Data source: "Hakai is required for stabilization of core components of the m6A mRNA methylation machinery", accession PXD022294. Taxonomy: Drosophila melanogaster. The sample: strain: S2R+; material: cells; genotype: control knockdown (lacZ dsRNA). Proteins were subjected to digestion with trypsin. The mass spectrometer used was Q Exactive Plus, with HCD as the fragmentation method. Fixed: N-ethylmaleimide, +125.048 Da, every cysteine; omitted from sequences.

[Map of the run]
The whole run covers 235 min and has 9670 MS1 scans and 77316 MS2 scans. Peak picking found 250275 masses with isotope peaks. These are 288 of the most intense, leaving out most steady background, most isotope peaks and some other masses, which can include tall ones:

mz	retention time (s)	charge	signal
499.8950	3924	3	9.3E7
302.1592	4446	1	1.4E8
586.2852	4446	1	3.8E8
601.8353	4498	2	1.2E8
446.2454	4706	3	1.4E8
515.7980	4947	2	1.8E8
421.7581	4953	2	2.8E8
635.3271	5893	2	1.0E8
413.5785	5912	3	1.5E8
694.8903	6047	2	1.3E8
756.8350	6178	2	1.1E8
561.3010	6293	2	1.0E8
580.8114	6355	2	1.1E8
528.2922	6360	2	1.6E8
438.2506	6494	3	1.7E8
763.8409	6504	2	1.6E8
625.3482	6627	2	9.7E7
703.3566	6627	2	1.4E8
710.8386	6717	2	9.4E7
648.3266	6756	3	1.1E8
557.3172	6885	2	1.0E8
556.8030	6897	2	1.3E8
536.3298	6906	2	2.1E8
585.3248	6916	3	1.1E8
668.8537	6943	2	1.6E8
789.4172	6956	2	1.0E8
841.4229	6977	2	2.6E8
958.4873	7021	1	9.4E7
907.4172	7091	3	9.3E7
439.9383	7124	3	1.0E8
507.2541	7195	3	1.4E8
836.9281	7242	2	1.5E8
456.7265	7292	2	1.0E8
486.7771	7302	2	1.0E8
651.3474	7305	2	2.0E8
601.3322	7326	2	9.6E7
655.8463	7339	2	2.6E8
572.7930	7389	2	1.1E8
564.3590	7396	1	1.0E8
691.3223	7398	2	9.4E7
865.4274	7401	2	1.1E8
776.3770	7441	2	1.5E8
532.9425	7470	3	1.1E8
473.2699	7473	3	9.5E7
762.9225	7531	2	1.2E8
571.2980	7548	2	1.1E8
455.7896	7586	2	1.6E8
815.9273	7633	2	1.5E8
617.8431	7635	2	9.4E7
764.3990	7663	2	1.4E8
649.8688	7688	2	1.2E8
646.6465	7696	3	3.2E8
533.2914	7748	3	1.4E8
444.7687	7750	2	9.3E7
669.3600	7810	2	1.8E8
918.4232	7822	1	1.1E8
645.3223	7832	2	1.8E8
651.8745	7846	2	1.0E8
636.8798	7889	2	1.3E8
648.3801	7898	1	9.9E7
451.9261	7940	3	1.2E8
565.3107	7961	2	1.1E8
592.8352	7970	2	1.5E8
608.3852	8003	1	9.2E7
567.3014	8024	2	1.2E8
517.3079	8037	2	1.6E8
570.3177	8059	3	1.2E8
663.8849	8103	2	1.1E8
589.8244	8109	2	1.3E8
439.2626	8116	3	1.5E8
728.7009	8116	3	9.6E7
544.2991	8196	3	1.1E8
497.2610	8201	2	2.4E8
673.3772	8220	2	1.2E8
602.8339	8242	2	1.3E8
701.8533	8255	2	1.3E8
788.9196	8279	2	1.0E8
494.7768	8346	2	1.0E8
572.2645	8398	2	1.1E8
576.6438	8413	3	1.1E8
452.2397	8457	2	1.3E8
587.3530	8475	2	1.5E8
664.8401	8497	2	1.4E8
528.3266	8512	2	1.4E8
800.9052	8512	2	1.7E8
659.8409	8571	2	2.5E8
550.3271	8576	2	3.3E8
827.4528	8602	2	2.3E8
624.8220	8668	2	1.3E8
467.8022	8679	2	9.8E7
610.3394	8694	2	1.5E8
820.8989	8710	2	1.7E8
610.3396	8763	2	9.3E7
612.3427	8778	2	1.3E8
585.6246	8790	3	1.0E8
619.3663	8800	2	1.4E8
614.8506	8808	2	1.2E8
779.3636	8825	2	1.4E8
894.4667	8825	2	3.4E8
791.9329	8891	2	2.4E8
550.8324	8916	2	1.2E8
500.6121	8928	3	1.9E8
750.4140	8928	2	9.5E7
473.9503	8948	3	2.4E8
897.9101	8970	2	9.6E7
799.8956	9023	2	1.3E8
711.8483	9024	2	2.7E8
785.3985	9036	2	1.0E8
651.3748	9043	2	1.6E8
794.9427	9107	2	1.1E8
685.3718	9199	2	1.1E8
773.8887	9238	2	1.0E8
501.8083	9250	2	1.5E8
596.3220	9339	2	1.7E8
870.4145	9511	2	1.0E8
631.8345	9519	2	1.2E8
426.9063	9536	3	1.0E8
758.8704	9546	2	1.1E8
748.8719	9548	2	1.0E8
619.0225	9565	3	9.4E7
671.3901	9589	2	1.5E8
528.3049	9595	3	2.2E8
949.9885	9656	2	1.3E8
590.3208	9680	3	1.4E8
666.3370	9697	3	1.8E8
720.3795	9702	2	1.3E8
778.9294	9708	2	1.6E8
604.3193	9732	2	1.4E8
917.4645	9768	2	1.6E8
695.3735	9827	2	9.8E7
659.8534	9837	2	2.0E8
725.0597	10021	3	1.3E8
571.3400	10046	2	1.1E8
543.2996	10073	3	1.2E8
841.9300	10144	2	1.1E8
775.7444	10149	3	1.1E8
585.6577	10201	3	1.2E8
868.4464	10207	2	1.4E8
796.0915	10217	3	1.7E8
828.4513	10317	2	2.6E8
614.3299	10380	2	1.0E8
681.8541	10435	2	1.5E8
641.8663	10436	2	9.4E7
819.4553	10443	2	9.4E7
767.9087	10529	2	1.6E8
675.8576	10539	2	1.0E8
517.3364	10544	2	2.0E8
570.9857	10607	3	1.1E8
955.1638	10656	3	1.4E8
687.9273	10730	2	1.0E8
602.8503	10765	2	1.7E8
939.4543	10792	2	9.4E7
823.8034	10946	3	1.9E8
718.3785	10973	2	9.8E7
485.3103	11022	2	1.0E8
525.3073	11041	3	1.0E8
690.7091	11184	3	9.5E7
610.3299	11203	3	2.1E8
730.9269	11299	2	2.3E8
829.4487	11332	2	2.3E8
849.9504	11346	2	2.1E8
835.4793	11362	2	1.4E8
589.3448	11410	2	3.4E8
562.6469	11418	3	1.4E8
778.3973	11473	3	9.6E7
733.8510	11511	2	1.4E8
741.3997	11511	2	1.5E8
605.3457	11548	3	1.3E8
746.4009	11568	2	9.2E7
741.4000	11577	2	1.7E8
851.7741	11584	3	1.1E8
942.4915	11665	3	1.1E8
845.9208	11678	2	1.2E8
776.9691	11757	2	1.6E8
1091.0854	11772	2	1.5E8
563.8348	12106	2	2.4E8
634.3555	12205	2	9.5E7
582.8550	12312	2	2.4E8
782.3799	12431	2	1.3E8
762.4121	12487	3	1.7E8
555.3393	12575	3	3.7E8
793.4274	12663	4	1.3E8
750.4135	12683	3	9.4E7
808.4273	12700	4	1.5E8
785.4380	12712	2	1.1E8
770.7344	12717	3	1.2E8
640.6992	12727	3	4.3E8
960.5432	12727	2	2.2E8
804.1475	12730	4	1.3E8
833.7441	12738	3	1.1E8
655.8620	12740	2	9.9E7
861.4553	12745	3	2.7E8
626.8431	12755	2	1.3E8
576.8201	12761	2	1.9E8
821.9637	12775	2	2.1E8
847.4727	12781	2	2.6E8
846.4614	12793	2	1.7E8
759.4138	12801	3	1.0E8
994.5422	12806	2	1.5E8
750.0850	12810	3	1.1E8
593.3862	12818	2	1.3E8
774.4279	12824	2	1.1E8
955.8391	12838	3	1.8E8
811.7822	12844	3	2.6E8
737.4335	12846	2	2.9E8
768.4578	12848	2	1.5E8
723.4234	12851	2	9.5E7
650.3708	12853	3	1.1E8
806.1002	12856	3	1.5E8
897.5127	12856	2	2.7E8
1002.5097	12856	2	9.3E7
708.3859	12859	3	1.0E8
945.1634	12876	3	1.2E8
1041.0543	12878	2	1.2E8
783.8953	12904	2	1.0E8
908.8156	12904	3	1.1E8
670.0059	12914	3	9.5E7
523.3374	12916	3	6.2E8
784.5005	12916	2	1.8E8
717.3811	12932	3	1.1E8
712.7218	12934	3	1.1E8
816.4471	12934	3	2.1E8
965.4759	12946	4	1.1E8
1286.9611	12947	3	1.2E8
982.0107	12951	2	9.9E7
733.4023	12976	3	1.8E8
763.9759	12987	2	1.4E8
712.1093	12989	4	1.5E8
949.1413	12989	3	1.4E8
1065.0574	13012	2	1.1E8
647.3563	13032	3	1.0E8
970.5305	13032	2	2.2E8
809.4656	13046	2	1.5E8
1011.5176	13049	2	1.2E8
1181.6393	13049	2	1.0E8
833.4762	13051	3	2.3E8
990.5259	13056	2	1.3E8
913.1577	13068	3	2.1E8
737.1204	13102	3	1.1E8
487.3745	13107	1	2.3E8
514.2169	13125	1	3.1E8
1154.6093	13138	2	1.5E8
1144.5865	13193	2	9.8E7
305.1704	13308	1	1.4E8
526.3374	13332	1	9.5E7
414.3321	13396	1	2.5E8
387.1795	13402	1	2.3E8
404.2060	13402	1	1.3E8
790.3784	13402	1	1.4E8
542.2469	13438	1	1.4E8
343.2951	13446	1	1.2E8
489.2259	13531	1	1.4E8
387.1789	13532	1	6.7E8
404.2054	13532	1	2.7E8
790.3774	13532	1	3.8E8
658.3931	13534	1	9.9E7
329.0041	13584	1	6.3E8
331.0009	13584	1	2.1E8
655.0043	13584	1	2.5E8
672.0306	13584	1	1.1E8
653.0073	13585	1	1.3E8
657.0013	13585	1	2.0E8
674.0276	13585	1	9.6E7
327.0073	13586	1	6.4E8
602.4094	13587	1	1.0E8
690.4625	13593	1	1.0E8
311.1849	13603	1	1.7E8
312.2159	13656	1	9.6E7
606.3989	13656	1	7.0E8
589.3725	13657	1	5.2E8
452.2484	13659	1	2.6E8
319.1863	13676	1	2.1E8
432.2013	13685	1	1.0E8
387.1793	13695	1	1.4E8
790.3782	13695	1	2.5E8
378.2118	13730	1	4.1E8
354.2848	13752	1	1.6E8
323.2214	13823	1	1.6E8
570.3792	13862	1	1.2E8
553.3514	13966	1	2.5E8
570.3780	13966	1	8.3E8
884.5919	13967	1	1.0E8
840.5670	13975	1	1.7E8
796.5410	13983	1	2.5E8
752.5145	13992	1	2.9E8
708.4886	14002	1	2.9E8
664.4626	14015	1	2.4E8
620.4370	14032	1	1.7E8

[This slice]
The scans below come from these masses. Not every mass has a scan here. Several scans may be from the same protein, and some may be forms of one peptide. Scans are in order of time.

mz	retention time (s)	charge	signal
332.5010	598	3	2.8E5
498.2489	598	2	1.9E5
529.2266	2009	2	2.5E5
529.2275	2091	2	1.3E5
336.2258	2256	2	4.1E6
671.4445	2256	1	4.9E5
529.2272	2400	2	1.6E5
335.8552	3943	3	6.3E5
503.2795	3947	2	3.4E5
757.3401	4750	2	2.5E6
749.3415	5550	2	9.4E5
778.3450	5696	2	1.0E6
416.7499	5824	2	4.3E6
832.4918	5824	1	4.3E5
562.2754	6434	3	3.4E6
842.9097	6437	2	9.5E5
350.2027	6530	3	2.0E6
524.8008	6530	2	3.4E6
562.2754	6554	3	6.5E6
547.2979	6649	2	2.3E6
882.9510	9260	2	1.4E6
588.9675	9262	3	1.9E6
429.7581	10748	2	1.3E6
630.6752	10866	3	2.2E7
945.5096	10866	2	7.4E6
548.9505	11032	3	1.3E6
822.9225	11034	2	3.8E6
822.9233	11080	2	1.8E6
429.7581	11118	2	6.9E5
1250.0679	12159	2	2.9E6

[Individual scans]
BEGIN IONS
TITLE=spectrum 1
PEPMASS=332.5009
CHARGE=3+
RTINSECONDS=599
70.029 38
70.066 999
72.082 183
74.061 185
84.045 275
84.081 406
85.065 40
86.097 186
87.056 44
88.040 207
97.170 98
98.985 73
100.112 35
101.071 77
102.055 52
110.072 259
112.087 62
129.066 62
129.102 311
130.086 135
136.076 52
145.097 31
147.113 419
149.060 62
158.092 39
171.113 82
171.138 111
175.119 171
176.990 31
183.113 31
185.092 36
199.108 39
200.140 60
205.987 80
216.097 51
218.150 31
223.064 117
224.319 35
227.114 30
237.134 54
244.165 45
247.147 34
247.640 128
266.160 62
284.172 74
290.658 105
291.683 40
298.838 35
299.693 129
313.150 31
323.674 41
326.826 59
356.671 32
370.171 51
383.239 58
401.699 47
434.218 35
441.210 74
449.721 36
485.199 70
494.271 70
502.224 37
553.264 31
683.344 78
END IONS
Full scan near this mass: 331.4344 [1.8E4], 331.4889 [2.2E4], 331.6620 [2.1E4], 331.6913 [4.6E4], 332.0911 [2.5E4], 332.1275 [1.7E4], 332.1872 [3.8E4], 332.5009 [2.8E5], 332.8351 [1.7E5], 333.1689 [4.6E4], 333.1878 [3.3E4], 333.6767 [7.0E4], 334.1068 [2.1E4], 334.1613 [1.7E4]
Fragment assignments: 147.11 (y1), 74.06 (y1^2+), 284.17 (y2), 383.24 (y3), 683.34 (y6), 449.72 (y8^2+), 199.11 (b2), 313.15 (b3), 370.17 (b4), 485.20 (b5), 129.10 (y1-H2O), 130.09 (y1-NH3), 266.16 (y2-H2O), 494.27 (y4-NH3), 247.64 (y4-NH3^2+), 441.21 (y8-NH3^2+), 171.11 (a2), 326.83 (precursor-NH3^3+), 216.10 (int(TN)), 237.13 (int(VH)), 70.07 (imm P), 72.08 (imm V), 84.05 (imm Q-NH3), 84.08 (imm K-NH3), 87.06 (imm N), 88.04 (imm D), 101.07 (imm Q), 110.07 (imm H)
Interpretation: PTNGDQVHK
Estimated probability: 99%
From: V-type proton ATPase subunit a (Vha100-1, Q9XZ10)

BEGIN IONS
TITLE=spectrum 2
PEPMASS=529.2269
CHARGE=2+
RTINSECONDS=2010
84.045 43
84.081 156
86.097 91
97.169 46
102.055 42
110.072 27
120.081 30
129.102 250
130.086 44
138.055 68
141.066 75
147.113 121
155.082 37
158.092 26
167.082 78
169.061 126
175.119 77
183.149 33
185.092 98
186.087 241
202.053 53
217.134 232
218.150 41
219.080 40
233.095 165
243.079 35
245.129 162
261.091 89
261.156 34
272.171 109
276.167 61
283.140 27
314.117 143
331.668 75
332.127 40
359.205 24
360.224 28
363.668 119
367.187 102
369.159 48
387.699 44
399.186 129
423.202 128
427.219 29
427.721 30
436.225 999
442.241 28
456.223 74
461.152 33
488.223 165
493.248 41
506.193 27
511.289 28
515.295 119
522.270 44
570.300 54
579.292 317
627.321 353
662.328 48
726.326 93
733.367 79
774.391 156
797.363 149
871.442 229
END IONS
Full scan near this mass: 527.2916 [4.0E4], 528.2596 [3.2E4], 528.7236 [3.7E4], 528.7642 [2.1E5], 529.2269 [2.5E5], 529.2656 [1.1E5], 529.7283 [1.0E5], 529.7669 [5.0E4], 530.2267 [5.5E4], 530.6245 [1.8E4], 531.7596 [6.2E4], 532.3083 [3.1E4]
Fragment assignments: 175.12 (y1), 276.17 (y2), 423.20 (y3), 522.27 (y4), 579.29 (y5), 726.33 (y6), 363.67 (y6^2+), 797.36 (y7), 399.19 (y7^2+), 261.09 (b2), 332.13 (b3), 158.09 (y1-NH3), 359.21 (y3-CH4SO), 515.30 (y5-CH4SO), 662.33 (y6-CH4SO), 331.67 (y6-CH4SO^2+), 733.37 (y7-CH4SO), 367.19 (y7-CH4SO^2+), 243.08 (b2-H2O), 314.12 (b3-H2O), 461.15 (b4-H2O), 102.06 (a1), 233.10 (a2), 84.05 (imm E-H2O)
Interpretation: EMAM(+15.99)GVM(+15.99)TR
Estimated probability: 99%
From: V-type proton ATPase subunit a (Vha100-1, Q9XZ10)

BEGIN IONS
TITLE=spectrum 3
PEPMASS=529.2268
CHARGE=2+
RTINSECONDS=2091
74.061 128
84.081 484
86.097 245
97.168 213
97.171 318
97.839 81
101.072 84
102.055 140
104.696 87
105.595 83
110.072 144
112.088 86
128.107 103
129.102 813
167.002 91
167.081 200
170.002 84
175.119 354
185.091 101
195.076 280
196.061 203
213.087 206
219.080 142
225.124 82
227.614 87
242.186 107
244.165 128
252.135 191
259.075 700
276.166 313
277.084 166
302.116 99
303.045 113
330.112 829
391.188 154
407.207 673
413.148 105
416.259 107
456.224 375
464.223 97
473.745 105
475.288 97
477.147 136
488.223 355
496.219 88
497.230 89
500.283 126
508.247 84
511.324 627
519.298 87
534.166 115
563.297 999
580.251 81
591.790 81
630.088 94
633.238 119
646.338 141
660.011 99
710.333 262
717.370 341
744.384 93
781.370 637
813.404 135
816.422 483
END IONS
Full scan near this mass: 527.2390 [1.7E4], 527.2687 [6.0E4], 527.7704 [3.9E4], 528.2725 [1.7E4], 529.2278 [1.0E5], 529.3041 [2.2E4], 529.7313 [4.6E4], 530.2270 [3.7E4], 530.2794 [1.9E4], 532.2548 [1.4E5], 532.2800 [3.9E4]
Fragment assignments: 175.12 (y1), 276.17 (y2), 407.21 (y3), 563.30 (y5), 710.33 (y6), 781.37 (y7), 391.19 (y7^2+), 277.08 (b2), 646.34 (y6-CH4SO), 717.37 (y7-CH4SO), 213.09 (b2-CH4SO), 259.08 (b2-H2O), 330.11 (b3-H2O), 477.15 (b4-H2O), 534.17 (b5-H2O), 633.24 (b6-H2O), 102.06 (a1), 497.23 (precursor-CH4SO^2+), 74.06 (imm T), 112.09 (imm R-NH3)
Interpretation: EM(+15.99)AM(+15.99)GVMTR
Estimated probability: 99%
From: V-type proton ATPase subunit a (Vha100-1, Q9XZ10)

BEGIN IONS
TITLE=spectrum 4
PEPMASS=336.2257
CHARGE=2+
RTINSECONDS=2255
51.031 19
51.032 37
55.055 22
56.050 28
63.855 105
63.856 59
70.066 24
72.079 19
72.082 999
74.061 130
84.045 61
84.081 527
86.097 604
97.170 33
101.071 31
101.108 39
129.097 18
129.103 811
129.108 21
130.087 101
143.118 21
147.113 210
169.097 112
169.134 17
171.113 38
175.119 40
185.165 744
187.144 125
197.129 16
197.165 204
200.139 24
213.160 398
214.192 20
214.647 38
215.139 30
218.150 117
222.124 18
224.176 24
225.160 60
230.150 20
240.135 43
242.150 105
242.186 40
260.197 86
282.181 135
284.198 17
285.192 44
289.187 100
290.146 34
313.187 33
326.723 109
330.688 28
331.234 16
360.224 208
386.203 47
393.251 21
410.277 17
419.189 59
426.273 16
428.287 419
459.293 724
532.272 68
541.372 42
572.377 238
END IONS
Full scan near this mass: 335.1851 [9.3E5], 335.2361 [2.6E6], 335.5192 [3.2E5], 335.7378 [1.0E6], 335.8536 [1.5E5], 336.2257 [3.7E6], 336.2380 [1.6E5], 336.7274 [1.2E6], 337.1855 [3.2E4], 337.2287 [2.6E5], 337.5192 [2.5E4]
Fragment assignments: 147.11 (y1), 218.15 (y2), 289.19 (y3), 360.22 (y4), 459.29 (y5), 230.15 (y5^2+), 572.38 (y6), 213.16 (b2), 129.10 (y1-H2O), 130.09 (y1-NH3), 200.14 (y2-H2O), 185.17 (a2), 143.12 (int(VA-CO)), 171.11 (int(VA)), 242.15 (int(VAA)), 284.20 (int(LVA)), 313.19 (int(VAAA)), 72.08 (imm V), 84.08 (imm K-NH3), 86.10 (imm L/I), 101.11 (imm K)
Interpretation: VLVAAAK
Estimated probability: 99%
From: V-type proton ATPase subunit a (Vha100-1, Q9XZ10)

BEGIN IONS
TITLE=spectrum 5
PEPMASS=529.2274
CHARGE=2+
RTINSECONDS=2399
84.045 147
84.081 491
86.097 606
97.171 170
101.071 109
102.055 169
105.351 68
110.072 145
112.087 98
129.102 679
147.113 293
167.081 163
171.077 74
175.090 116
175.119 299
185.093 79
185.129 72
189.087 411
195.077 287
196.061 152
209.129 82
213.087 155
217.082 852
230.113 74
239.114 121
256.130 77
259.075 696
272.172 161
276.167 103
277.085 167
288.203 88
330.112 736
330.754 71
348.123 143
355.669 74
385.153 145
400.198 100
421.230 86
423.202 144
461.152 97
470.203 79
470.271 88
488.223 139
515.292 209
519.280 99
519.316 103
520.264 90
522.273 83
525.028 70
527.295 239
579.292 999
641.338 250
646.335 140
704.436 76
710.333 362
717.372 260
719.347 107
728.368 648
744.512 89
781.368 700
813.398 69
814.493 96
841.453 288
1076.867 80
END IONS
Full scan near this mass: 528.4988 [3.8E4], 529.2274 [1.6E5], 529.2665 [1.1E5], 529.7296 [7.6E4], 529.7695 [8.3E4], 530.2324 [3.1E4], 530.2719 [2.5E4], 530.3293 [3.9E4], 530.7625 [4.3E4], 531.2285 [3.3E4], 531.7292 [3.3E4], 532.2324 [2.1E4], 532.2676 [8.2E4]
The same precursor as scan 2, but 6 min later. A modification may sit on another residue here, which would move the fragments between the two sites. Shared peaks include scan 2's y1, y2, y3, y4 and y5.
Fragment assignments: 175.12 (y1), 276.17 (y2), 423.20 (y3), 522.27 (y4), 579.29 (y5), 710.33 (y6), 355.67 (y6^2+), 781.37 (y7), 277.09 (b2), 348.12 (b3), 515.29 (y5-CH4SO), 646.34 (y6-CH4SO), 717.37 (y7-CH4SO), 213.09 (b2-CH4SO), 259.08 (b2-H2O), 330.11 (b3-H2O), 461.15 (b4-H2O), 102.06 (a1), 84.05 (imm E-H2O), 112.09 (imm R-NH3)
Interpretation: EM(+15.99)AMGVM(+15.99)TR
Estimated probability: 99%
From: V-type proton ATPase subunit a (Vha100-1, Q9XZ10)
Probably co-isolated: SELSNGPTPR/2 at m/z 529.27, with 217.08 (b2), 272.17 (y2), 470.27 (y4), 527.30 (y5), 641.34 (y6), 728.37 (y7), 841.45 (y8)

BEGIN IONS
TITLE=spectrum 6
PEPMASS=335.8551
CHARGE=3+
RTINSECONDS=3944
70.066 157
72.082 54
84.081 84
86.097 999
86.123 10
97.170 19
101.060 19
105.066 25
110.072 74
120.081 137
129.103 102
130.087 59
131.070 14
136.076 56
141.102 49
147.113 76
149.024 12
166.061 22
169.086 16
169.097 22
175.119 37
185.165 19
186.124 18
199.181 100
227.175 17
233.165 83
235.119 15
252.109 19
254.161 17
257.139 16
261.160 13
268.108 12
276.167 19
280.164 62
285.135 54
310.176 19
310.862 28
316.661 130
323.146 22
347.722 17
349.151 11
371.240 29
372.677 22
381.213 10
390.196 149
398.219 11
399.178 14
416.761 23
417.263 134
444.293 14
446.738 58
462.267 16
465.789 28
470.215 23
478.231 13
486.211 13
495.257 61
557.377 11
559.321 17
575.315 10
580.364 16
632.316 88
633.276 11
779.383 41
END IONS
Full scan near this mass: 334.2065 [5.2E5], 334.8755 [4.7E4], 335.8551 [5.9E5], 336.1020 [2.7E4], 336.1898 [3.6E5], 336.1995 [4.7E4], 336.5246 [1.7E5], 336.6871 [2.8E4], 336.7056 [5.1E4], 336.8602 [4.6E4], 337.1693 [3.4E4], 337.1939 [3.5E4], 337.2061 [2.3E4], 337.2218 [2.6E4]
Fragment assignments: 147.11 (y1), 310.18 (y2), 381.21 (y3), 495.26 (y4), 632.32 (y5), 316.66 (y5^2+), 779.38 (y6), 390.20 (y6^2+), 446.74 (y7^2+), 227.18 (b2), 129.10 (y1-H2O), 130.09 (y1-NH3), 478.23 (y4-NH3), 199.18 (a2), 233.17 (int(IF-CO)), 252.11 (int(HN)), 257.14 (int(FH-CO)), 261.16 (int(IF)), 285.14 (int(FH)), 323.15 (int(HNA)), 349.15 (int(NAY)), 398.22 (int(IFH)), 399.18 (int(FHN)), 470.22 (int(FHNA)), 486.21 (int(HNAY)), 84.08 (imm K-NH3), 86.10 (imm L/I), 110.07 (imm H), 120.08 (imm F), 136.08 (imm Y)
Interpretation: IIFHNAYK
Estimated probability: 99%
From: V-type proton ATPase subunit a (Vha100-1, Q9XZ10)

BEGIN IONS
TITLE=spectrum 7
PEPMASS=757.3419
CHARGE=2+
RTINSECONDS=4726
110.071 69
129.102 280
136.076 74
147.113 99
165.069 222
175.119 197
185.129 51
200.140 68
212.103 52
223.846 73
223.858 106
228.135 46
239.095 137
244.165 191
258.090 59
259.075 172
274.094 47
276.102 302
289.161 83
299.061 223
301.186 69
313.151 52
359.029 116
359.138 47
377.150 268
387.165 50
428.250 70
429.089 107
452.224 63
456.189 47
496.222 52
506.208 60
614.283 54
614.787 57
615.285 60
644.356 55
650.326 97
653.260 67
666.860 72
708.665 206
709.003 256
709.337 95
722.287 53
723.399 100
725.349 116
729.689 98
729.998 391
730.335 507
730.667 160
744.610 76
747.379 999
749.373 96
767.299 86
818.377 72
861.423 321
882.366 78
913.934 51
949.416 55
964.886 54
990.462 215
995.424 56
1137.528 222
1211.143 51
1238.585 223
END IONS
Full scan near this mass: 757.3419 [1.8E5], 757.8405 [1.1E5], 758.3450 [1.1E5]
Fragment assignments: 175.12 (y1), 289.16 (y2), 452.22 (y3), 650.33 (y5), 747.38 (y6), 861.42 (y7), 990.46 (y8), 1137.53 (y9), 1238.59 (y10), 276.10 (b2), 377.15 (b3), 653.26 (b5), 767.30 (b6), 212.10 (b2-CH4SO), 258.09 (b2-H2O), 259.08 (b2-NH3), 313.15 (b3-CH4SO), 359.14 (b3-H2O), 506.21 (b4-H2O), 136.08 (imm Y)
Interpretation: M(+15.99)QTFENPPTYNR
Estimated probability: 99%
From: V-type proton ATPase subunit a (Vha100-1, Q9XZ10)

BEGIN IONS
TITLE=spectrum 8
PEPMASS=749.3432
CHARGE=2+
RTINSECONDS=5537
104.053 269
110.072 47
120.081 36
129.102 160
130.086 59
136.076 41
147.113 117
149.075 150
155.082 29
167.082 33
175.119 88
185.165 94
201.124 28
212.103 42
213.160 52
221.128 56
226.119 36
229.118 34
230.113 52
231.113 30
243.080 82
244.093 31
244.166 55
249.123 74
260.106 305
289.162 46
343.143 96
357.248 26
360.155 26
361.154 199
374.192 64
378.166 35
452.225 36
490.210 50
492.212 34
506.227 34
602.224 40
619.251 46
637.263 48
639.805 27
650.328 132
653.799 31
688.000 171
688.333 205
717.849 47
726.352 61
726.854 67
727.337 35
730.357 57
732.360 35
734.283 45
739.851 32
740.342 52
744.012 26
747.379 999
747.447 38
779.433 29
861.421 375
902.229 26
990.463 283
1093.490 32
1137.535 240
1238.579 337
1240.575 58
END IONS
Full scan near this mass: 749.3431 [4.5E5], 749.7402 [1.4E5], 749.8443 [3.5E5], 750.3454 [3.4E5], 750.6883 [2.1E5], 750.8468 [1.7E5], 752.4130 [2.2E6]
Compared with scan 7, the neutral mass is about 16.00 Da lighter. Shared peaks include scan 7's y2, y3, y5, y6, y7, y8, y9 and y10. Moved by the same mass: scan 7's b2 to 260.11, b3 to 361.15, b5 to 637.26.
Fragment assignments: 175.12 (y1), 289.16 (y2), 452.23 (y3), 650.33 (y5), 747.38 (y6), 374.19 (y6^2+), 861.42 (y7), 990.46 (y8), 1137.54 (y9), 1238.58 (y10), 260.11 (b2), 361.15 (b3), 637.26 (b5), 730.36 (y6-NH3), 243.08 (b2-NH3), 343.14 (b3-H2O), 490.21 (b4-H2O), 619.25 (b5-H2O), 734.28 (b6-NH3), 740.34 (precursor-H2O^2+), 212.10 (int(NP)), 221.13 (int(TF-CO)), 230.11 (int(QT)), 231.11 (int(TF-H2O)), 244.09 (int(EN)), 249.12 (int(TF)), 360.16 (int(TFE-H2O)), 378.17 (int(TFE)), 492.21 (int(TFEN)), 506.23 (int(QTFE)), 104.05 (imm M), 120.08 (imm F), 136.08 (imm Y)
Interpretation: MQTFENPPTYNR
Estimated probability: 99%
From: V-type proton ATPase subunit a (Vha100-1, Q9XZ10)

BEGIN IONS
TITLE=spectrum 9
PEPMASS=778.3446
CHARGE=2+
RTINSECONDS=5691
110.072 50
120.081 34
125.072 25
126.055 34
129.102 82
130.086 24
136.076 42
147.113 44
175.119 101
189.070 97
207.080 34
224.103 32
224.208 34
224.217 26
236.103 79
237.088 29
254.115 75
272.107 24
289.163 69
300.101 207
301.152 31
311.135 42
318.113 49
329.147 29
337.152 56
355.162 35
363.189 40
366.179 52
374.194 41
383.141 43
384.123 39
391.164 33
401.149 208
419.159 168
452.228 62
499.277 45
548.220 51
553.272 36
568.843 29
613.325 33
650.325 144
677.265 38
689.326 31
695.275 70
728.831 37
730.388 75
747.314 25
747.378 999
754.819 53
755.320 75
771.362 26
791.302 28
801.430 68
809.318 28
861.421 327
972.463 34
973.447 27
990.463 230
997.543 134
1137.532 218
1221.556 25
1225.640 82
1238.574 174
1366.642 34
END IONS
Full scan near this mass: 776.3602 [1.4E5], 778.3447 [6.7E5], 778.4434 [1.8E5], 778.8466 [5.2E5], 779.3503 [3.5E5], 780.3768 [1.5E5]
Compared with scan 7, the neutral mass is about 42.01 Da heavier. Shared peaks include scan 7's y2, y3, y5, y6, y7, y8, y9 and y10. Shifted by that mass: that scan's b2 to 318.11, b3 to 419.16, b5 to 695.28, b6 to 809.32.
Fragment assignments: 175.12 (y1), 289.16 (y2), 452.23 (y3), 553.27 (y4), 650.33 (y5), 747.38 (y6), 374.19 (y6^2+), 861.42 (y7), 990.46 (y8), 1137.53 (y9), 1238.57 (y10), 1366.64 (y11), 318.11 (b2), 419.16 (b3), 695.28 (b5), 809.32 (b6), 972.46 (y8-H2O), 973.45 (y8-NH3), 1221.56 (y10-NH3), 254.12 (b2-CH4SO), 300.10 (b2-H2O), 355.16 (b3-CH4SO), 401.15 (b3-H2O), 548.22 (b4-H2O), 677.27 (b5-H2O), 791.30 (b6-H2O), 391.16 (a3), 120.08 (imm F), 136.08 (imm Y)
Interpretation: (+42.01)-M(+15.99)QTFENPPTYNR
Estimated probability: 85%
From: V-type proton ATPase subunit a (Vha100-1, Q9XZ10)

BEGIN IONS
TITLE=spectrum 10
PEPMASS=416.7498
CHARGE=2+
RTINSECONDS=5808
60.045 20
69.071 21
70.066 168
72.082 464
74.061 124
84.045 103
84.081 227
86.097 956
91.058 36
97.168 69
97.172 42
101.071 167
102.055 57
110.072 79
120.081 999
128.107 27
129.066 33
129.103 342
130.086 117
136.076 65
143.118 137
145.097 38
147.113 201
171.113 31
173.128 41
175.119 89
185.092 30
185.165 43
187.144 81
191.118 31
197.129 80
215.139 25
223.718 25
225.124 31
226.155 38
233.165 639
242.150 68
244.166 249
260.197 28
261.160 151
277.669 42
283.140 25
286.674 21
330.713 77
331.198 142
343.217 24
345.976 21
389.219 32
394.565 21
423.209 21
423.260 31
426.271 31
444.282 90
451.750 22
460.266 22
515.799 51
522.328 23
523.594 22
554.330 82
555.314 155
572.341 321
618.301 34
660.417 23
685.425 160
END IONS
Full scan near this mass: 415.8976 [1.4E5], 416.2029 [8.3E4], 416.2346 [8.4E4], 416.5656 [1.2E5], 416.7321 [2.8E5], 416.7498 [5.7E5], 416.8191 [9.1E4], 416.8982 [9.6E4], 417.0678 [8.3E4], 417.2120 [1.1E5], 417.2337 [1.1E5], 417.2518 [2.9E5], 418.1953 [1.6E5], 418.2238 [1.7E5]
Fragment assignments: 147.11 (y1), 244.17 (y2), 331.20 (y3), 444.28 (y4), 572.34 (y5), 286.67 (y5^2+), 685.43 (y6), 343.22 (y6^2+), 261.16 (b2), 389.22 (b3), 129.10 (y1-H2O), 130.09 (y1-NH3), 226.16 (y2-H2O), 426.27 (y4-H2O), 554.33 (y5-H2O), 555.31 (y5-NH3), 277.67 (y5-H2O^2+), 233.17 (a2), 185.09 (int(SP)), 242.15 (int(LQ)), 60.05 (imm S), 70.07 (imm P), 84.05 (imm Q-NH3), 84.08 (imm K-NH3), 86.10 (imm L/I), 101.07 (imm Q), 120.08 (imm F)
Interpretation: FLQLSPK
Estimated probability: 99%
From: V-type proton ATPase subunit a (Vha100-1, Q9XZ10)

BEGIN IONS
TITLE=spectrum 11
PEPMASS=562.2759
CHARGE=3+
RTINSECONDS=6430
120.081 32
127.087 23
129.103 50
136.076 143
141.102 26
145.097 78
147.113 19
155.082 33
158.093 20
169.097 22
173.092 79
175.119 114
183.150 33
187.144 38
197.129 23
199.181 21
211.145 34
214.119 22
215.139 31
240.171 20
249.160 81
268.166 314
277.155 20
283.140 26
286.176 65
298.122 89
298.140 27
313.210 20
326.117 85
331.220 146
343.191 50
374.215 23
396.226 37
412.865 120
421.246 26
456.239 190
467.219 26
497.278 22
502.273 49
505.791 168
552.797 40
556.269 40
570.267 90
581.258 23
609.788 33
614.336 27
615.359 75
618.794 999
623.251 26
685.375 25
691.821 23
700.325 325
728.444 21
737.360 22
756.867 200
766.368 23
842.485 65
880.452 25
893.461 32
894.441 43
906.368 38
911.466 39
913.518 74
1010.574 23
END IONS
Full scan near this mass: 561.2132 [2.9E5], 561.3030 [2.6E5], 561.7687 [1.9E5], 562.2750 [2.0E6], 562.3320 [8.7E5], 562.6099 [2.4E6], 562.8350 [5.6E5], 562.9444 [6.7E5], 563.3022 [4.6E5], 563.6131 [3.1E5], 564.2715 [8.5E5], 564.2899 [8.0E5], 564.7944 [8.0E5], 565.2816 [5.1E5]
Fragment assignments: 175.12 (y1), 331.22 (y2), 614.34 (y5), 685.38 (y6), 343.19 (y6^2+), 911.47 (y8), 456.24 (y8^2+), 570.27 (y9^2+), 618.79 (y10^2+), 700.33 (y11^2+), 467.22 (y11^3+), 756.87 (y12^2+), 173.09 (b2), 286.18 (b3), 158.09 (y1-NH3), 313.21 (y2-H2O), 893.46 (y8-H2O), 894.44 (y8-NH3), 609.79 (y10-H2O^2+), 155.08 (b2-H2O), 268.17 (b3-H2O), 145.10 (a2), 556.27 (precursor-H2O^3+), 141.10 (int(AP-CO)), 169.10 (int(AP)), 187.14 (int(TL-CO)), 197.13 (int(TL-H2O)), 215.14 (int(TL)), 249.16 (int(LY-CO)), 277.16 (int(LY)), 298.12 (int(PC-CO)), 298.14 (int(PEA)), 326.12 (int(PC)), 581.26 (int(PEAPAD)), 623.25 (int(PCPEA)), 136.08 (imm Y)
Interpretation: ATLYPCPEAPADRR
Estimated probability: 99%
From: V-type proton ATPase subunit a (Vha100-1, Q9XZ10)

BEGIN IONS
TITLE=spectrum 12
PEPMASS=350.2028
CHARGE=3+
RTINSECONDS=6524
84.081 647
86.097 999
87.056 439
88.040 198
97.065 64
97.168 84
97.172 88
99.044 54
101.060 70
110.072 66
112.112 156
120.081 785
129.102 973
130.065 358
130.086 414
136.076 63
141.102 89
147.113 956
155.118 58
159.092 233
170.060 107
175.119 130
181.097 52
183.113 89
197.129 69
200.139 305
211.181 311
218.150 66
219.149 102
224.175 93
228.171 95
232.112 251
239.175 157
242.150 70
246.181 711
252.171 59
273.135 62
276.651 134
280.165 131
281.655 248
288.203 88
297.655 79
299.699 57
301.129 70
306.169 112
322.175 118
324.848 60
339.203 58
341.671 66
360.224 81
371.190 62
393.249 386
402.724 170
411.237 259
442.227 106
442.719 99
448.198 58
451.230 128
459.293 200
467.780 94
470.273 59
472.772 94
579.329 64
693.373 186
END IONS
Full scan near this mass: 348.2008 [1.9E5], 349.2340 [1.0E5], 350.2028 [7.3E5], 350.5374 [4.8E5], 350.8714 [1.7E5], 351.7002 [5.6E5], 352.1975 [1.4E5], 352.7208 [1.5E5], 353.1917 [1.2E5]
Fragment assignments: 147.11 (y1), 246.18 (y2), 393.25 (y3), 197.13 (y3^2+), 579.33 (y4), 693.37 (y5), 411.24 (y6^2+), 467.78 (y7^2+), 470.27 (b4), 129.10 (y1-H2O), 130.09 (y1-NH3), 228.17 (y2-H2O), 281.66 (y4-NH3^2+), 402.72 (y6-NH3^2+), 339.20 (b3-NH3), 87.06 (a1), 200.14 (a2), 273.14 (int(NW-CO)), 301.13 (int(NW)), 448.20 (int(NWF)), 84.08 (imm K-NH3), 86.10 (imm L/I), 120.08 (imm F), 159.09 (imm W)
Interpretation: NLKNWFVK
Estimated probability: 99%
From: V-type proton ATPase subunit a (Vha100-1, Q9XZ10)

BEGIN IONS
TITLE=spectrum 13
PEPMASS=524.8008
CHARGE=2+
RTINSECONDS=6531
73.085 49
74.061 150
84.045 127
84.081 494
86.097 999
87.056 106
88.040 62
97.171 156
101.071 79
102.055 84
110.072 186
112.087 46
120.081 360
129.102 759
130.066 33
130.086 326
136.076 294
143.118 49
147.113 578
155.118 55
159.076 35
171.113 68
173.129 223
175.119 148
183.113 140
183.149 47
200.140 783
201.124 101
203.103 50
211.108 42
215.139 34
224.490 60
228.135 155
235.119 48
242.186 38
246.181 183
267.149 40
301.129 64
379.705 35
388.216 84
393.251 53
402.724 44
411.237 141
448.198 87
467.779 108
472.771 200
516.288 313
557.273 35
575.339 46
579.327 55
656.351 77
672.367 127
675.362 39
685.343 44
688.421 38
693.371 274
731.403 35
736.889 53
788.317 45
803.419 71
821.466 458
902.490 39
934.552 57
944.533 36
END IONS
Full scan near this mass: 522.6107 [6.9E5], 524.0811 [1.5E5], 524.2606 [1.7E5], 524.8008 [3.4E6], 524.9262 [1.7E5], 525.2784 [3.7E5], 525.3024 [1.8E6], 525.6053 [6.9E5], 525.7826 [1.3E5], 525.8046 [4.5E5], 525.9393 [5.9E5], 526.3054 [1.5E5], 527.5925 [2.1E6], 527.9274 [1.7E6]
The same neutral mass as scan 12, in a different charge state and at about the same time. Shared peaks include scan 12's y1, y2, y3, y4, y5, y6^2+ and y7^2+.
Fragment assignments: 147.11 (y1), 246.18 (y2), 393.25 (y3), 579.33 (y4), 693.37 (y5), 821.47 (y6), 411.24 (y6^2+), 934.55 (y7), 467.78 (y7^2+), 228.14 (b2), 656.35 (b5), 803.42 (b6), 902.49 (b7), 129.10 (y1-H2O), 130.09 (y1-NH3), 402.72 (y6-NH3^2+), 211.11 (b2-NH3), 87.06 (a1), 200.14 (a2), 516.29 (precursor-NH3^2+), 242.19 (int(LK)), 301.13 (int(NW)), 448.20 (int(NWF)), 84.08 (imm K-NH3), 86.10 (imm L/I), 120.08 (imm F)
Interpretation: NLKNWFVK
Estimated probability: 99%
From: V-type proton ATPase subunit a (Vha100-1, Q9XZ10)

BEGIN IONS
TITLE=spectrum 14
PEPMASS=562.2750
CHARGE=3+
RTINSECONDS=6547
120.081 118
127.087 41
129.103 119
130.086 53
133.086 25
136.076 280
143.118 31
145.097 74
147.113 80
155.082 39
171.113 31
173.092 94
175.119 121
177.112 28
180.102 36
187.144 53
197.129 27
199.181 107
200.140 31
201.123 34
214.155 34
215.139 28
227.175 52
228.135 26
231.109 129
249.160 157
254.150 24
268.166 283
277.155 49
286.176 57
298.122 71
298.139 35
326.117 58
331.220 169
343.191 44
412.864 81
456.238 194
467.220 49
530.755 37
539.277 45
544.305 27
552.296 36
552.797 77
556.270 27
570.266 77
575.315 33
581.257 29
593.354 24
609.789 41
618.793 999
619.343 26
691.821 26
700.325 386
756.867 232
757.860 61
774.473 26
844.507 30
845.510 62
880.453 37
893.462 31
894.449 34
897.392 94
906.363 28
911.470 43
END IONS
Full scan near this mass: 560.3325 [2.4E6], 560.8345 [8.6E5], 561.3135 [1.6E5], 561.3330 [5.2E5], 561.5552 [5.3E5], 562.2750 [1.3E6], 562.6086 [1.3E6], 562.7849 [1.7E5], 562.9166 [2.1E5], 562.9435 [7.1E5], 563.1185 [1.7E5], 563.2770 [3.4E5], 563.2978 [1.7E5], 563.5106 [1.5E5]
The same precursor as scan 11, but 2 min later. The peaks in common include scan 11's y6^2+, y8, y8^2+, y9^2+, y10^2+, y11^2+, y11^3+ and y12^2+.
Fragment assignments: 175.12 (y1), 331.22 (y2), 343.19 (y6^2+), 911.47 (y8), 456.24 (y8^2+), 570.27 (y9^2+), 618.79 (y10^2+), 700.33 (y11^2+), 467.22 (y11^3+), 756.87 (y12^2+), 173.09 (b2), 286.18 (b3), 893.46 (y8-H2O), 894.45 (y8-NH3), 609.79 (y10-H2O^2+), 155.08 (b2-H2O), 268.17 (b3-H2O), 145.10 (a2), 556.27 (precursor-H2O^3+), 187.14 (int(TL-CO)), 197.13 (int(TL-H2O)), 215.14 (int(TL)), 249.16 (int(LY-CO)), 277.16 (int(LY)), 298.12 (int(PC-CO)), 298.14 (int(PEA)), 326.12 (int(PC)), 581.26 (int(PEAPAD)), 136.08 (imm Y)
Interpretation: ATLYPCPEAPADRR
Estimated probability: 99%
From: V-type proton ATPase subunit a (Vha100-1, Q9XZ10)

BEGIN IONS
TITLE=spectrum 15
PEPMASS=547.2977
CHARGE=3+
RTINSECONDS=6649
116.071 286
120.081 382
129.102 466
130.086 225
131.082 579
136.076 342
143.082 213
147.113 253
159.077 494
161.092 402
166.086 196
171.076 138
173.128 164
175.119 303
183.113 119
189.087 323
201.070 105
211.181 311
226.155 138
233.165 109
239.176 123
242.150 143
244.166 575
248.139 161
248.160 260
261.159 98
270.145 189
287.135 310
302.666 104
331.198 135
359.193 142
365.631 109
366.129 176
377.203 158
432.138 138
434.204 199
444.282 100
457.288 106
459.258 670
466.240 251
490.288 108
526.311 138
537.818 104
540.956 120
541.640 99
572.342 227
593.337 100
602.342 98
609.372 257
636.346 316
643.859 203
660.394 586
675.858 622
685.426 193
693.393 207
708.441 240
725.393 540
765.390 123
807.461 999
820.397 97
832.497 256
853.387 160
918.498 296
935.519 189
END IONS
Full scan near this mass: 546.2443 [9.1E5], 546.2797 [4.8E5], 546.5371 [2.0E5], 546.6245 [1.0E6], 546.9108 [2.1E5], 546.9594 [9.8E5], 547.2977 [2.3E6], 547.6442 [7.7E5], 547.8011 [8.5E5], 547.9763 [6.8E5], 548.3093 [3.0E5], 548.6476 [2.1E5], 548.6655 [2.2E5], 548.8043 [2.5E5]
Fragment assignments: 147.11 (y1), 244.17 (y2), 331.20 (y3), 444.28 (y4), 572.34 (y5), 685.43 (y6), 832.50 (y7), 537.82 (y9^2+), 602.34 (y10^2+), 675.86 (y11^2+), 725.39 (y12^2+), 189.09 (b2), 129.10 (y1-H2O), 130.09 (y1-NH3), 226.16 (y2-H2O), 593.34 (y10-H2O^2+), 643.86 (y11-CH4SO^2+), 693.39 (y12-CH4SO^2+), 171.08 (b2-H2O), 270.15 (b3-H2O), 161.09 (a2), 120.08 (imm F)
Interpretation: STVM(+15.99)ENKFLQLSPK as its M+2 isotope
Estimated probability: 90%
From: V-type proton ATPase subunit a (Vha100-1, Q9XZ10)

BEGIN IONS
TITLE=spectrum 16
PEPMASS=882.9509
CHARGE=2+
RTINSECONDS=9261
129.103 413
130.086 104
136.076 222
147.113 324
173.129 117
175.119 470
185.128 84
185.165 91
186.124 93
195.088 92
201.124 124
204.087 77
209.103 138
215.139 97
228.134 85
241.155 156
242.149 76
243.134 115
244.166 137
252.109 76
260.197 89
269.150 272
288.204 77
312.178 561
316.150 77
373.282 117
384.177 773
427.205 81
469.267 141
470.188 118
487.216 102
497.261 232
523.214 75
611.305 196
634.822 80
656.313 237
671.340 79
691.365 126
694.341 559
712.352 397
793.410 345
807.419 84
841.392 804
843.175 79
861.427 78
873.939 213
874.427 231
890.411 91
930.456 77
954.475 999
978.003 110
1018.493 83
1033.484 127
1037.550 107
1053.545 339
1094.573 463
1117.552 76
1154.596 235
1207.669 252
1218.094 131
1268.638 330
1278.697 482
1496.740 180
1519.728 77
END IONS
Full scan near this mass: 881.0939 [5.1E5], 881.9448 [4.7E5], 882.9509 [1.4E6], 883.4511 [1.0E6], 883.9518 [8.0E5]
Fragment assignments: 175.12 (y1), 312.18 (y2), 427.21 (y3), 656.31 (y5), 841.39 (y7), 954.48 (y8), 1053.55 (y9), 1154.60 (y10), 1268.64 (y11), 634.82 (y11^2+), 691.37 (y12^2+), 1496.74 (y13), 269.15 (b2), 384.18 (b3), 497.26 (b4), 611.31 (b5), 712.35 (b6), 694.34 (b6-H2O), 793.41 (b7-H2O), 241.16 (a2), 469.27 (a4), 873.94 (precursor-H2O^2+), 874.43 (precursor-NH3^2+), 173.13 (int(TV-CO)), 201.12 (int(TV)), 228.13 (int(LN))
Interpretation: (+26.02)-IEDLNTVLGQTQDHR
Estimated probability: 90%
From: V-type proton ATPase subunit a (Vha100-1, Q9XZ10)

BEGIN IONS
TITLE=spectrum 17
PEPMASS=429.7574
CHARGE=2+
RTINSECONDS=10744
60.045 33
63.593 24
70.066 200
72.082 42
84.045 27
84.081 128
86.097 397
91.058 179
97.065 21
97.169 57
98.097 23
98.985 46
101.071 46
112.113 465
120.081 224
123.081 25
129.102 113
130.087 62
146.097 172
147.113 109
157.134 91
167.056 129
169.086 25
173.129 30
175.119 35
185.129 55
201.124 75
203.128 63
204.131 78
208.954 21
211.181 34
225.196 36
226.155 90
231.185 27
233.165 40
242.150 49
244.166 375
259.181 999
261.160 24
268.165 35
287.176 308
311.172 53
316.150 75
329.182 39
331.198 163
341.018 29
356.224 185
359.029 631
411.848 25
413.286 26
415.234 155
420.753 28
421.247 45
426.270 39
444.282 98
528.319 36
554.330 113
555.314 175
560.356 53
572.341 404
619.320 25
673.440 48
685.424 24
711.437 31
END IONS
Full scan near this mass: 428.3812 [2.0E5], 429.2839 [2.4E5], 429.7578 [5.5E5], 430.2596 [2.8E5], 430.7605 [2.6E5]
Relative to scan 10, this peptide measures about 26.02 Da heavier. The peaks in common include scan 10's y1, y2, y3, y4, y5 and y6. Moved by the same mass: scan 10's b2 to 287.18, b3 to 415.23.
Fragment assignments: 147.11 (y1), 244.17 (y2), 331.20 (y3), 444.28 (y4), 572.34 (y5), 685.42 (y6), 287.18 (b2), 415.23 (b3), 528.32 (b4), 129.10 (y1-H2O), 130.09 (y1-NH3), 226.16 (y2-H2O), 426.27 (y4-H2O), 554.33 (y5-H2O), 555.31 (y5-NH3), 146.10 (a1), 259.18 (a2), 420.75 (precursor-H2O^2+), 421.25 (precursor-NH3^2+), 173.13 (int(LS-CO)), 201.12 (int(LS)), 242.15 (int(LQ)), 311.17 (int(QLS-H2O)), 329.18 (int(QLS)), 60.05 (imm S), 70.07 (imm P), 84.05 (imm Q-NH3), 84.08 (imm K-NH3), 86.10 (imm L/I), 101.07 (imm Q), 120.08 (imm F)
Interpretation: (+26.02)-FLQLSPK
Estimated probability: 80%
From: V-type proton ATPase subunit a (Vha100-1, Q9XZ10), if the peptide is right

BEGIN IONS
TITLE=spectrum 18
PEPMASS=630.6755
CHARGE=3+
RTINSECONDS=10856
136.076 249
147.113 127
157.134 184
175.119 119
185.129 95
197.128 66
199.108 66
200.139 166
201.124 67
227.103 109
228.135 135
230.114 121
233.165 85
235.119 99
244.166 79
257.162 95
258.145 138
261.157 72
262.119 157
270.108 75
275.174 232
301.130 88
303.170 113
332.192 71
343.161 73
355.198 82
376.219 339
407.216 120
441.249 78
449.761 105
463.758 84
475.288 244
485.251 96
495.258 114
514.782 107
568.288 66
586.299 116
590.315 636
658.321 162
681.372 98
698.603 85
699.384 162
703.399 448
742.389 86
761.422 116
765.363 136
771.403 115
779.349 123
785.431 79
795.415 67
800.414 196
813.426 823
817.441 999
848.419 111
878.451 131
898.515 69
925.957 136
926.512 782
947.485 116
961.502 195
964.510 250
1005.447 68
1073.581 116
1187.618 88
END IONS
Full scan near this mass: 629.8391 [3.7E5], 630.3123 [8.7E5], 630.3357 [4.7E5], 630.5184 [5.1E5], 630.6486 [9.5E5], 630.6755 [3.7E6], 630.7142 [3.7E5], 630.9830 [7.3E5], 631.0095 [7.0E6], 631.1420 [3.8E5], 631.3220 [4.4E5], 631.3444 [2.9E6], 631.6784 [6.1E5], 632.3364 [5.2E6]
Fragment assignments: 147.11 (y1), 275.17 (y2), 376.22 (y3), 475.29 (y4), 590.32 (y5), 703.40 (y6), 817.44 (y7), 964.51 (y8), 185.13 (b2), 485.25 (b4), 586.30 (b5), 699.38 (b6), 813.43 (b7), 407.22 (b7^2+), 926.51 (b8), 463.76 (b8^2+), 1073.58 (b9), 1187.62 (b10), 257.16 (y2-H2O), 258.15 (y2-NH3), 800.41 (y7-NH3), 947.49 (y8-NH3), 568.29 (b5-H2O), 681.37 (b6-H2O), 795.42 (b7-H2O), 157.13 (a2), 785.43 (a7), 898.52 (a8), 200.14 (int(LN-CO)), 201.12 (int(VT)), 228.14 (int(LN)), 230.11 (int(TQ)), 262.12 (int(FN)), 301.13 (int(YH)), 343.16 (int(NLD)), 136.08 (imm Y)
Interpretation: AIYHTLNLFNLDVTQK
Estimated probability: 99%
From: V-type proton ATPase subunit a (Vha100-1, Q9XZ10)

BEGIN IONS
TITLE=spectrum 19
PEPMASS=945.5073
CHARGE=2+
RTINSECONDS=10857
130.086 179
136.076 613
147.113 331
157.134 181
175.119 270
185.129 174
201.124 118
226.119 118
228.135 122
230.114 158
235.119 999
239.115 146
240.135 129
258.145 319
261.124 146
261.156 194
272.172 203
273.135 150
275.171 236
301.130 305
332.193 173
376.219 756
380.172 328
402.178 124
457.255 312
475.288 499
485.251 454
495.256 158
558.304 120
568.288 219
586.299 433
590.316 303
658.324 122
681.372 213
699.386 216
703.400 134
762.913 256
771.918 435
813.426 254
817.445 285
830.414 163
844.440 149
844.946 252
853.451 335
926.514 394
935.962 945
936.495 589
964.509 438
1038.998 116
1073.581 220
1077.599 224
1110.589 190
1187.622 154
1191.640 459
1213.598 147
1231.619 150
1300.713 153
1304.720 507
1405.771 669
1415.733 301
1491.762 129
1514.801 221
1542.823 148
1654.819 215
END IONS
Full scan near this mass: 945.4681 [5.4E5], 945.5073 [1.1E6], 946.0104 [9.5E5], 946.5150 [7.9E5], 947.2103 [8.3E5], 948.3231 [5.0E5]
The same neutral mass as scan 18, at another charge and at about the same time. Shared peaks include that scan's y1, y2, y3, y4, y5, y6, y7 and y8.
Fragment assignments: 147.11 (y1), 275.17 (y2), 376.22 (y3), 475.29 (y4), 590.32 (y5), 703.40 (y6), 817.45 (y7), 964.51 (y8), 1077.60 (y9), 1191.64 (y10), 1304.72 (y11), 1405.77 (y12), 1542.82 (y13), 771.92 (y13^2+), 853.45 (y14^2+), 185.13 (b2), 485.25 (b4), 586.30 (b5), 699.39 (b6), 813.43 (b7), 926.51 (b8), 1073.58 (b9), 1187.62 (b10), 1300.71 (b11), 1415.73 (b12), 1514.80 (b13), 130.09 (y1-NH3), 258.15 (y2-NH3), 762.91 (y13-H2O^2+), 844.44 (y14-H2O^2+), 568.29 (b5-H2O), 681.37 (b6-H2O), 157.13 (a2), 457.26 (a4), 558.30 (a5), 201.12 (int(VT)), 228.14 (int(LN)), 230.11 (int(TQ)), 239.12 (int(HT)), 273.14 (int(YH-CO)), 301.13 (int(YH)), 402.18 (int(YHT)), 136.08 (imm Y), 844.95 (y14-H2O^2+ isotope)
Interpretation: AIYHTLNLFNLDVTQK
Estimated probability: 99%
From: V-type proton ATPase subunit a (Vha100-1, Q9XZ10)

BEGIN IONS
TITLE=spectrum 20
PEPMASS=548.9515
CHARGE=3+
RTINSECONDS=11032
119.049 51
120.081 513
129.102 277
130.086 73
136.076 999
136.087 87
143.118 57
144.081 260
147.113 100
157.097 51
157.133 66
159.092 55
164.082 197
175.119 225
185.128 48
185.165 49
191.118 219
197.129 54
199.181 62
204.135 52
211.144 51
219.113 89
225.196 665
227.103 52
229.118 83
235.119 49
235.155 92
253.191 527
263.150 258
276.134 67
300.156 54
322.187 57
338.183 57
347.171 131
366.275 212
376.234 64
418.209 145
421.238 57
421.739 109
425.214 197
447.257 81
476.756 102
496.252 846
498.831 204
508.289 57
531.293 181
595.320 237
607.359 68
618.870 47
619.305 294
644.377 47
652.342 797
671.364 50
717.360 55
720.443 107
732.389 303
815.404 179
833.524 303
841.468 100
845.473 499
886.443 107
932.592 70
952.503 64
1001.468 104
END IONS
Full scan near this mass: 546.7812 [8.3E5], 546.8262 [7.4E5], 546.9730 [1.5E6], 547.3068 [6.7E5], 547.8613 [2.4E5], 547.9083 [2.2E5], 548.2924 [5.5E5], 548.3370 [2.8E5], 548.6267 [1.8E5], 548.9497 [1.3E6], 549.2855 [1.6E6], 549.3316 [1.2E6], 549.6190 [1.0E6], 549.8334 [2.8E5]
Fragment assignments: 175.12 (y1), 338.18 (y2), 425.21 (y3), 496.25 (y4), 595.32 (y5), 652.34 (y6), 815.40 (y7), 886.44 (y8), 1001.47 (y9), 219.11 (b2), 347.17 (b3), 418.21 (b4), 531.29 (b5), 644.38 (b6), 191.12 (a2), 129.10 (int(GV-CO)), 157.10 (int(GV)), 157.13 (int(AL-CO)), 185.13 (int(AL)), 229.12 (int(ID)), 276.13 (int(FQ)), 300.16 (int(IDA)), 120.08 (imm F), 136.08 (imm Y)
Interpretation: AFQALIDAYGVASYR
Estimated probability: 99%
From: V-type proton ATPase subunit a (Vha100-1, Q9XZ10)

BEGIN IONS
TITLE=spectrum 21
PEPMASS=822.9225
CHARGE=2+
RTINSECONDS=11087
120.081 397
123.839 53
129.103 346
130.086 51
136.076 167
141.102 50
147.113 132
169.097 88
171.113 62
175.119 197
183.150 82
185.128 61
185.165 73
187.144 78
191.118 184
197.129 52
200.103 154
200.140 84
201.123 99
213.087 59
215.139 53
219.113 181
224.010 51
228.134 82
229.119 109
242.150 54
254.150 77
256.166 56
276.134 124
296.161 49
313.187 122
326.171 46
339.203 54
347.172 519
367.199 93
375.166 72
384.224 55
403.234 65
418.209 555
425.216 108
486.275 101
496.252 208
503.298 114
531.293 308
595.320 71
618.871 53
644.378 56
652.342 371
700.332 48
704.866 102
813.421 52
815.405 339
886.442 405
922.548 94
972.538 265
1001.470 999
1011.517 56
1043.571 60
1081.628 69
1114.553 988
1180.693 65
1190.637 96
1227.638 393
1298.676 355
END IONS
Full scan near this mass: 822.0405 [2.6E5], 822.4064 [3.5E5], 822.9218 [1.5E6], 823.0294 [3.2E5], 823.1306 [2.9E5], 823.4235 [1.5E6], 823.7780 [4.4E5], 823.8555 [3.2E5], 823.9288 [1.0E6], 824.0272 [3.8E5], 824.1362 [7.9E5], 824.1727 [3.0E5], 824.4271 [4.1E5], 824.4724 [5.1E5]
The same neutral mass as scan 20, at another charge. Shared peaks include that scan's y1, y3, y4, y5, y6, y7, y8 and y9.
Fragment assignments: 175.12 (y1), 425.22 (y3), 496.25 (y4), 595.32 (y5), 652.34 (y6), 815.41 (y7), 886.44 (y8), 1001.47 (y9), 1114.55 (y10), 1227.64 (y11), 1298.68 (y12), 219.11 (b2), 347.17 (b3), 418.21 (b4), 531.29 (b5), 644.38 (b6), 704.87 (y13-H2O^2+), 813.42 (b8-NH3), 191.12 (a2), 503.30 (a5), 171.11 (int(VA)), 185.13 (int(AL)), 200.10 (int(QA)), 201.12 (int(ID-CO)), 228.13 (int(GVA)), 229.12 (int(ID)), 276.13 (int(FQ)), 313.19 (int(QAL)), 120.08 (imm F), 136.08 (imm Y)
Interpretation: AFQALIDAYGVASYR
Estimated probability: 99%
From: V-type proton ATPase subunit a (Vha100-1, Q9XZ10)

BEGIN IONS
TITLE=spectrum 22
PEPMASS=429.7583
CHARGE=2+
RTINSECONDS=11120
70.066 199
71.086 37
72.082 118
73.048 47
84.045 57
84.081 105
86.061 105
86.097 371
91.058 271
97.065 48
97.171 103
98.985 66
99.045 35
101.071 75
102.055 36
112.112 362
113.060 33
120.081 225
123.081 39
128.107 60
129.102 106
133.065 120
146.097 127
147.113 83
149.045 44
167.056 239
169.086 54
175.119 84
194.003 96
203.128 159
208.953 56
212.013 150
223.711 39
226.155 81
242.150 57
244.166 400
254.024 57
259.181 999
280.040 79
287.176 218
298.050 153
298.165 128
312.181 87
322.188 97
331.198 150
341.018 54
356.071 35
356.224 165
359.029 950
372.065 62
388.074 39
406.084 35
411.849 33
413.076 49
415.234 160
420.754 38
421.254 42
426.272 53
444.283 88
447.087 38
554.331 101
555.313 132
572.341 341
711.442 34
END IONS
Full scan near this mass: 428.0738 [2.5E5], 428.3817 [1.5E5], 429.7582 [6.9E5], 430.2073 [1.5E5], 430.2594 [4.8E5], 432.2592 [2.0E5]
Fragment assignments: no assignments
Interpretation: unassigned

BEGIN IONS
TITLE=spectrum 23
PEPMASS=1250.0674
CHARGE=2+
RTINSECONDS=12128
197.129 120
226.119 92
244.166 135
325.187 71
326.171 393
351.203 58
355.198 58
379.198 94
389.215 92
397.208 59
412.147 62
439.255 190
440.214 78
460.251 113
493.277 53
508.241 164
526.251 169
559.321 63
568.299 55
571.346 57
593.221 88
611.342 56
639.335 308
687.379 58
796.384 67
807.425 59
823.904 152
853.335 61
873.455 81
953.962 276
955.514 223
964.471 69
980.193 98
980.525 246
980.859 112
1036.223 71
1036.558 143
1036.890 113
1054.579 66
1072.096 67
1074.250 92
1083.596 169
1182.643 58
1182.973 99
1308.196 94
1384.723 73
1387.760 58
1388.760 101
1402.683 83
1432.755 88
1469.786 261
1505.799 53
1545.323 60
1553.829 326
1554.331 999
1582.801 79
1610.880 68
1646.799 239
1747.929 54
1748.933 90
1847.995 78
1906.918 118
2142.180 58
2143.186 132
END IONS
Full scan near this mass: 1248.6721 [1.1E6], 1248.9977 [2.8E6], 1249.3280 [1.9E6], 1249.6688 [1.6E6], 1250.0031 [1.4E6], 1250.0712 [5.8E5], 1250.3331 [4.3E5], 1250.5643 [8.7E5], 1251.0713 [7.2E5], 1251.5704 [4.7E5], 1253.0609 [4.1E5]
Fragment assignments: 389.22 (y4), 460.25 (y5), 559.32 (y6), 687.38 (y7), 873.46 (y8), 1083.60 (y10), 1402.68 (y13), 1646.80 (y15), 823.90 (y15^2+), 1906.92 (y17), 953.96 (y17^2+), 593.22 (b6), 853.34 (b8), 1582.80 (y15-CH4SO)
Interpretation: GDYEGAPYPFGM(+15.99)DPIWQVAGANK
Estimated probability: 90%
From: V-type proton ATPase subunit a (Vha100-1, Q9XZ10)

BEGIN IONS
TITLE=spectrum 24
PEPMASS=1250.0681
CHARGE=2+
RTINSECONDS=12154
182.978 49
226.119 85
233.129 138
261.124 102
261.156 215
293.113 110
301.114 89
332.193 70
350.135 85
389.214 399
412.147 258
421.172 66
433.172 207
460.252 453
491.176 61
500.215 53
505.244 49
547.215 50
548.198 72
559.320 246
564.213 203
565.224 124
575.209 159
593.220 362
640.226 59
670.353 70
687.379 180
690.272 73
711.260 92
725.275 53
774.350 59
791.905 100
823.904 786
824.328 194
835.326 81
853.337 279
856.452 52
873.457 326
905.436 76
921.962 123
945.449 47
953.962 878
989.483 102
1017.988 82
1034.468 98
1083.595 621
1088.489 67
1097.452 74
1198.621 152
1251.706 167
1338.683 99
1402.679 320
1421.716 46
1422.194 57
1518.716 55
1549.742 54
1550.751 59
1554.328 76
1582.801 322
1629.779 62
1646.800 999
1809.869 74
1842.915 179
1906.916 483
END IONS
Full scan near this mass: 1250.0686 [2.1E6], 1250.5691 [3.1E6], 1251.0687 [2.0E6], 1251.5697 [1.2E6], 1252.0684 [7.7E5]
Same precursor as scan 23 and at about the same time. Shared peaks include scan 23's y7, y8, y10, y13, y15, y15^2+, y17 and y17^2+.
Fragment assignments: 261.16 (y2), 332.19 (y3), 389.21 (y4), 460.25 (y5), 559.32 (y6), 687.38 (y7), 873.46 (y8), 1083.60 (y10), 1198.62 (y11), 1402.68 (y13), 1549.74 (y14), 1646.80 (y15), 823.90 (y15^2+), 1809.87 (y16), 905.44 (y16^2+), 1906.92 (y17), 953.96 (y17^2+), 989.48 (y18^2+), 1017.99 (y19^2+), 593.22 (b6), 690.27 (b7), 853.34 (b8), 1097.45 (b10), 670.35 (y7-NH3), 1338.68 (y13-CH4SO), 1582.80 (y15-CH4SO), 1629.78 (y15-NH3), 791.91 (y15-CH4SO^2+), 1842.92 (y17-CH4SO), 921.96 (y17-CH4SO^2+), 945.45 (y17-NH3^2+), 575.21 (b6-H2O), 835.33 (b8-H2O), 565.22 (a6), 226.12 (int(GAP)), 233.13 (int(PY-CO)), 261.12 (int(PY)), 293.11 (int(YE)), 350.14 (int(YEG)), 421.17 (int(YEGA)), 505.24 (int(PYPF)), 564.21 (int(PFGM(+15.99)D)), 1550.75 (y14 isotope)
Interpretation: GDYEGAPYPFGM(+15.99)DPIWQVAGANK
Estimated probability: 99%
From: V-type proton ATPase subunit a (Vha100-1, Q9XZ10)

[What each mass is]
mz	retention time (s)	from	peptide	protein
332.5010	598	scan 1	PTNGDQVHK	Vha100-1
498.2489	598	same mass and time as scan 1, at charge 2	PTNGDQVHK	Vha100-1
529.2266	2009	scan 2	EMAM(+15.99)GVM(+15.99)TR	Vha100-1
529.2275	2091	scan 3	EM(+15.99)AM(+15.99)GVMTR	Vha100-1
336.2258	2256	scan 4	VLVAAAK	Vha100-1
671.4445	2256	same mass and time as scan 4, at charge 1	VLVAAAK	Vha100-1
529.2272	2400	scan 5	EM(+15.99)AMGVM(+15.99)TR	Vha100-1
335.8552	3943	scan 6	IIFHNAYK	Vha100-1
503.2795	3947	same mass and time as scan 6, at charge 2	IIFHNAYK	Vha100-1
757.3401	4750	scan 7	M(+15.99)QTFENPPTYNR	Vha100-1
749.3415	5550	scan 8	MQTFENPPTYNR	Vha100-1
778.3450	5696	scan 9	(+42.01)-M(+15.99)QTFENPPTYNR	Vha100-1
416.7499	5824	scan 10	FLQLSPK	Vha100-1
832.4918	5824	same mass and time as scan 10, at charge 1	FLQLSPK	Vha100-1
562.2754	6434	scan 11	ATLYPCPEAPADRR	Vha100-1
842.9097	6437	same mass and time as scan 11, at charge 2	ATLYPCPEAPADRR	Vha100-1
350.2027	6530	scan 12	NLKNWFVK	Vha100-1
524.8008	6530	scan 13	NLKNWFVK	Vha100-1
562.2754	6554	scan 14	ATLYPCPEAPADRR	Vha100-1
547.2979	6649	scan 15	STVM(+15.99)ENKFLQLSPK as its M+2 isotope	Vha100-1
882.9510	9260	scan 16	(+26.02)-IEDLNTVLGQTQDHR	Vha100-1
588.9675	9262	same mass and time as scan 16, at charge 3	(+26.02)-IEDLNTVLGQTQDHR	Vha100-1
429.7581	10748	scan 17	(+26.02)-FLQLSPK (uncertain)	Vha100-1, if the peptide is right
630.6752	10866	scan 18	AIYHTLNLFNLDVTQK	Vha100-1
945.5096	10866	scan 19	AIYHTLNLFNLDVTQK	Vha100-1
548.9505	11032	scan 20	AFQALIDAYGVASYR	Vha100-1
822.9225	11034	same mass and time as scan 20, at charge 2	AFQALIDAYGVASYR	Vha100-1
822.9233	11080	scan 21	AFQALIDAYGVASYR	Vha100-1
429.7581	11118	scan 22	unassigned	-
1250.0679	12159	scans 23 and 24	GDYEGAPYPFGM(+15.99)DPIWQVAGANK	Vha100-1

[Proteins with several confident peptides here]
- Scans 1, 2, 3, 4, 5, 6, 7, 8, 9, 10, 11, 12, 13, 14, 15, 16, 18, 19, 20, 21, 23 and 24: 13 peptides of V-type proton ATPase subunit a (Vha100-1, Q9XZ10). These scans cover residues 234-242, 267-304, 307-321, 327-342, 380-391, 398-412 and 511-555 of its 855 residues. Scan 17 may belong here too.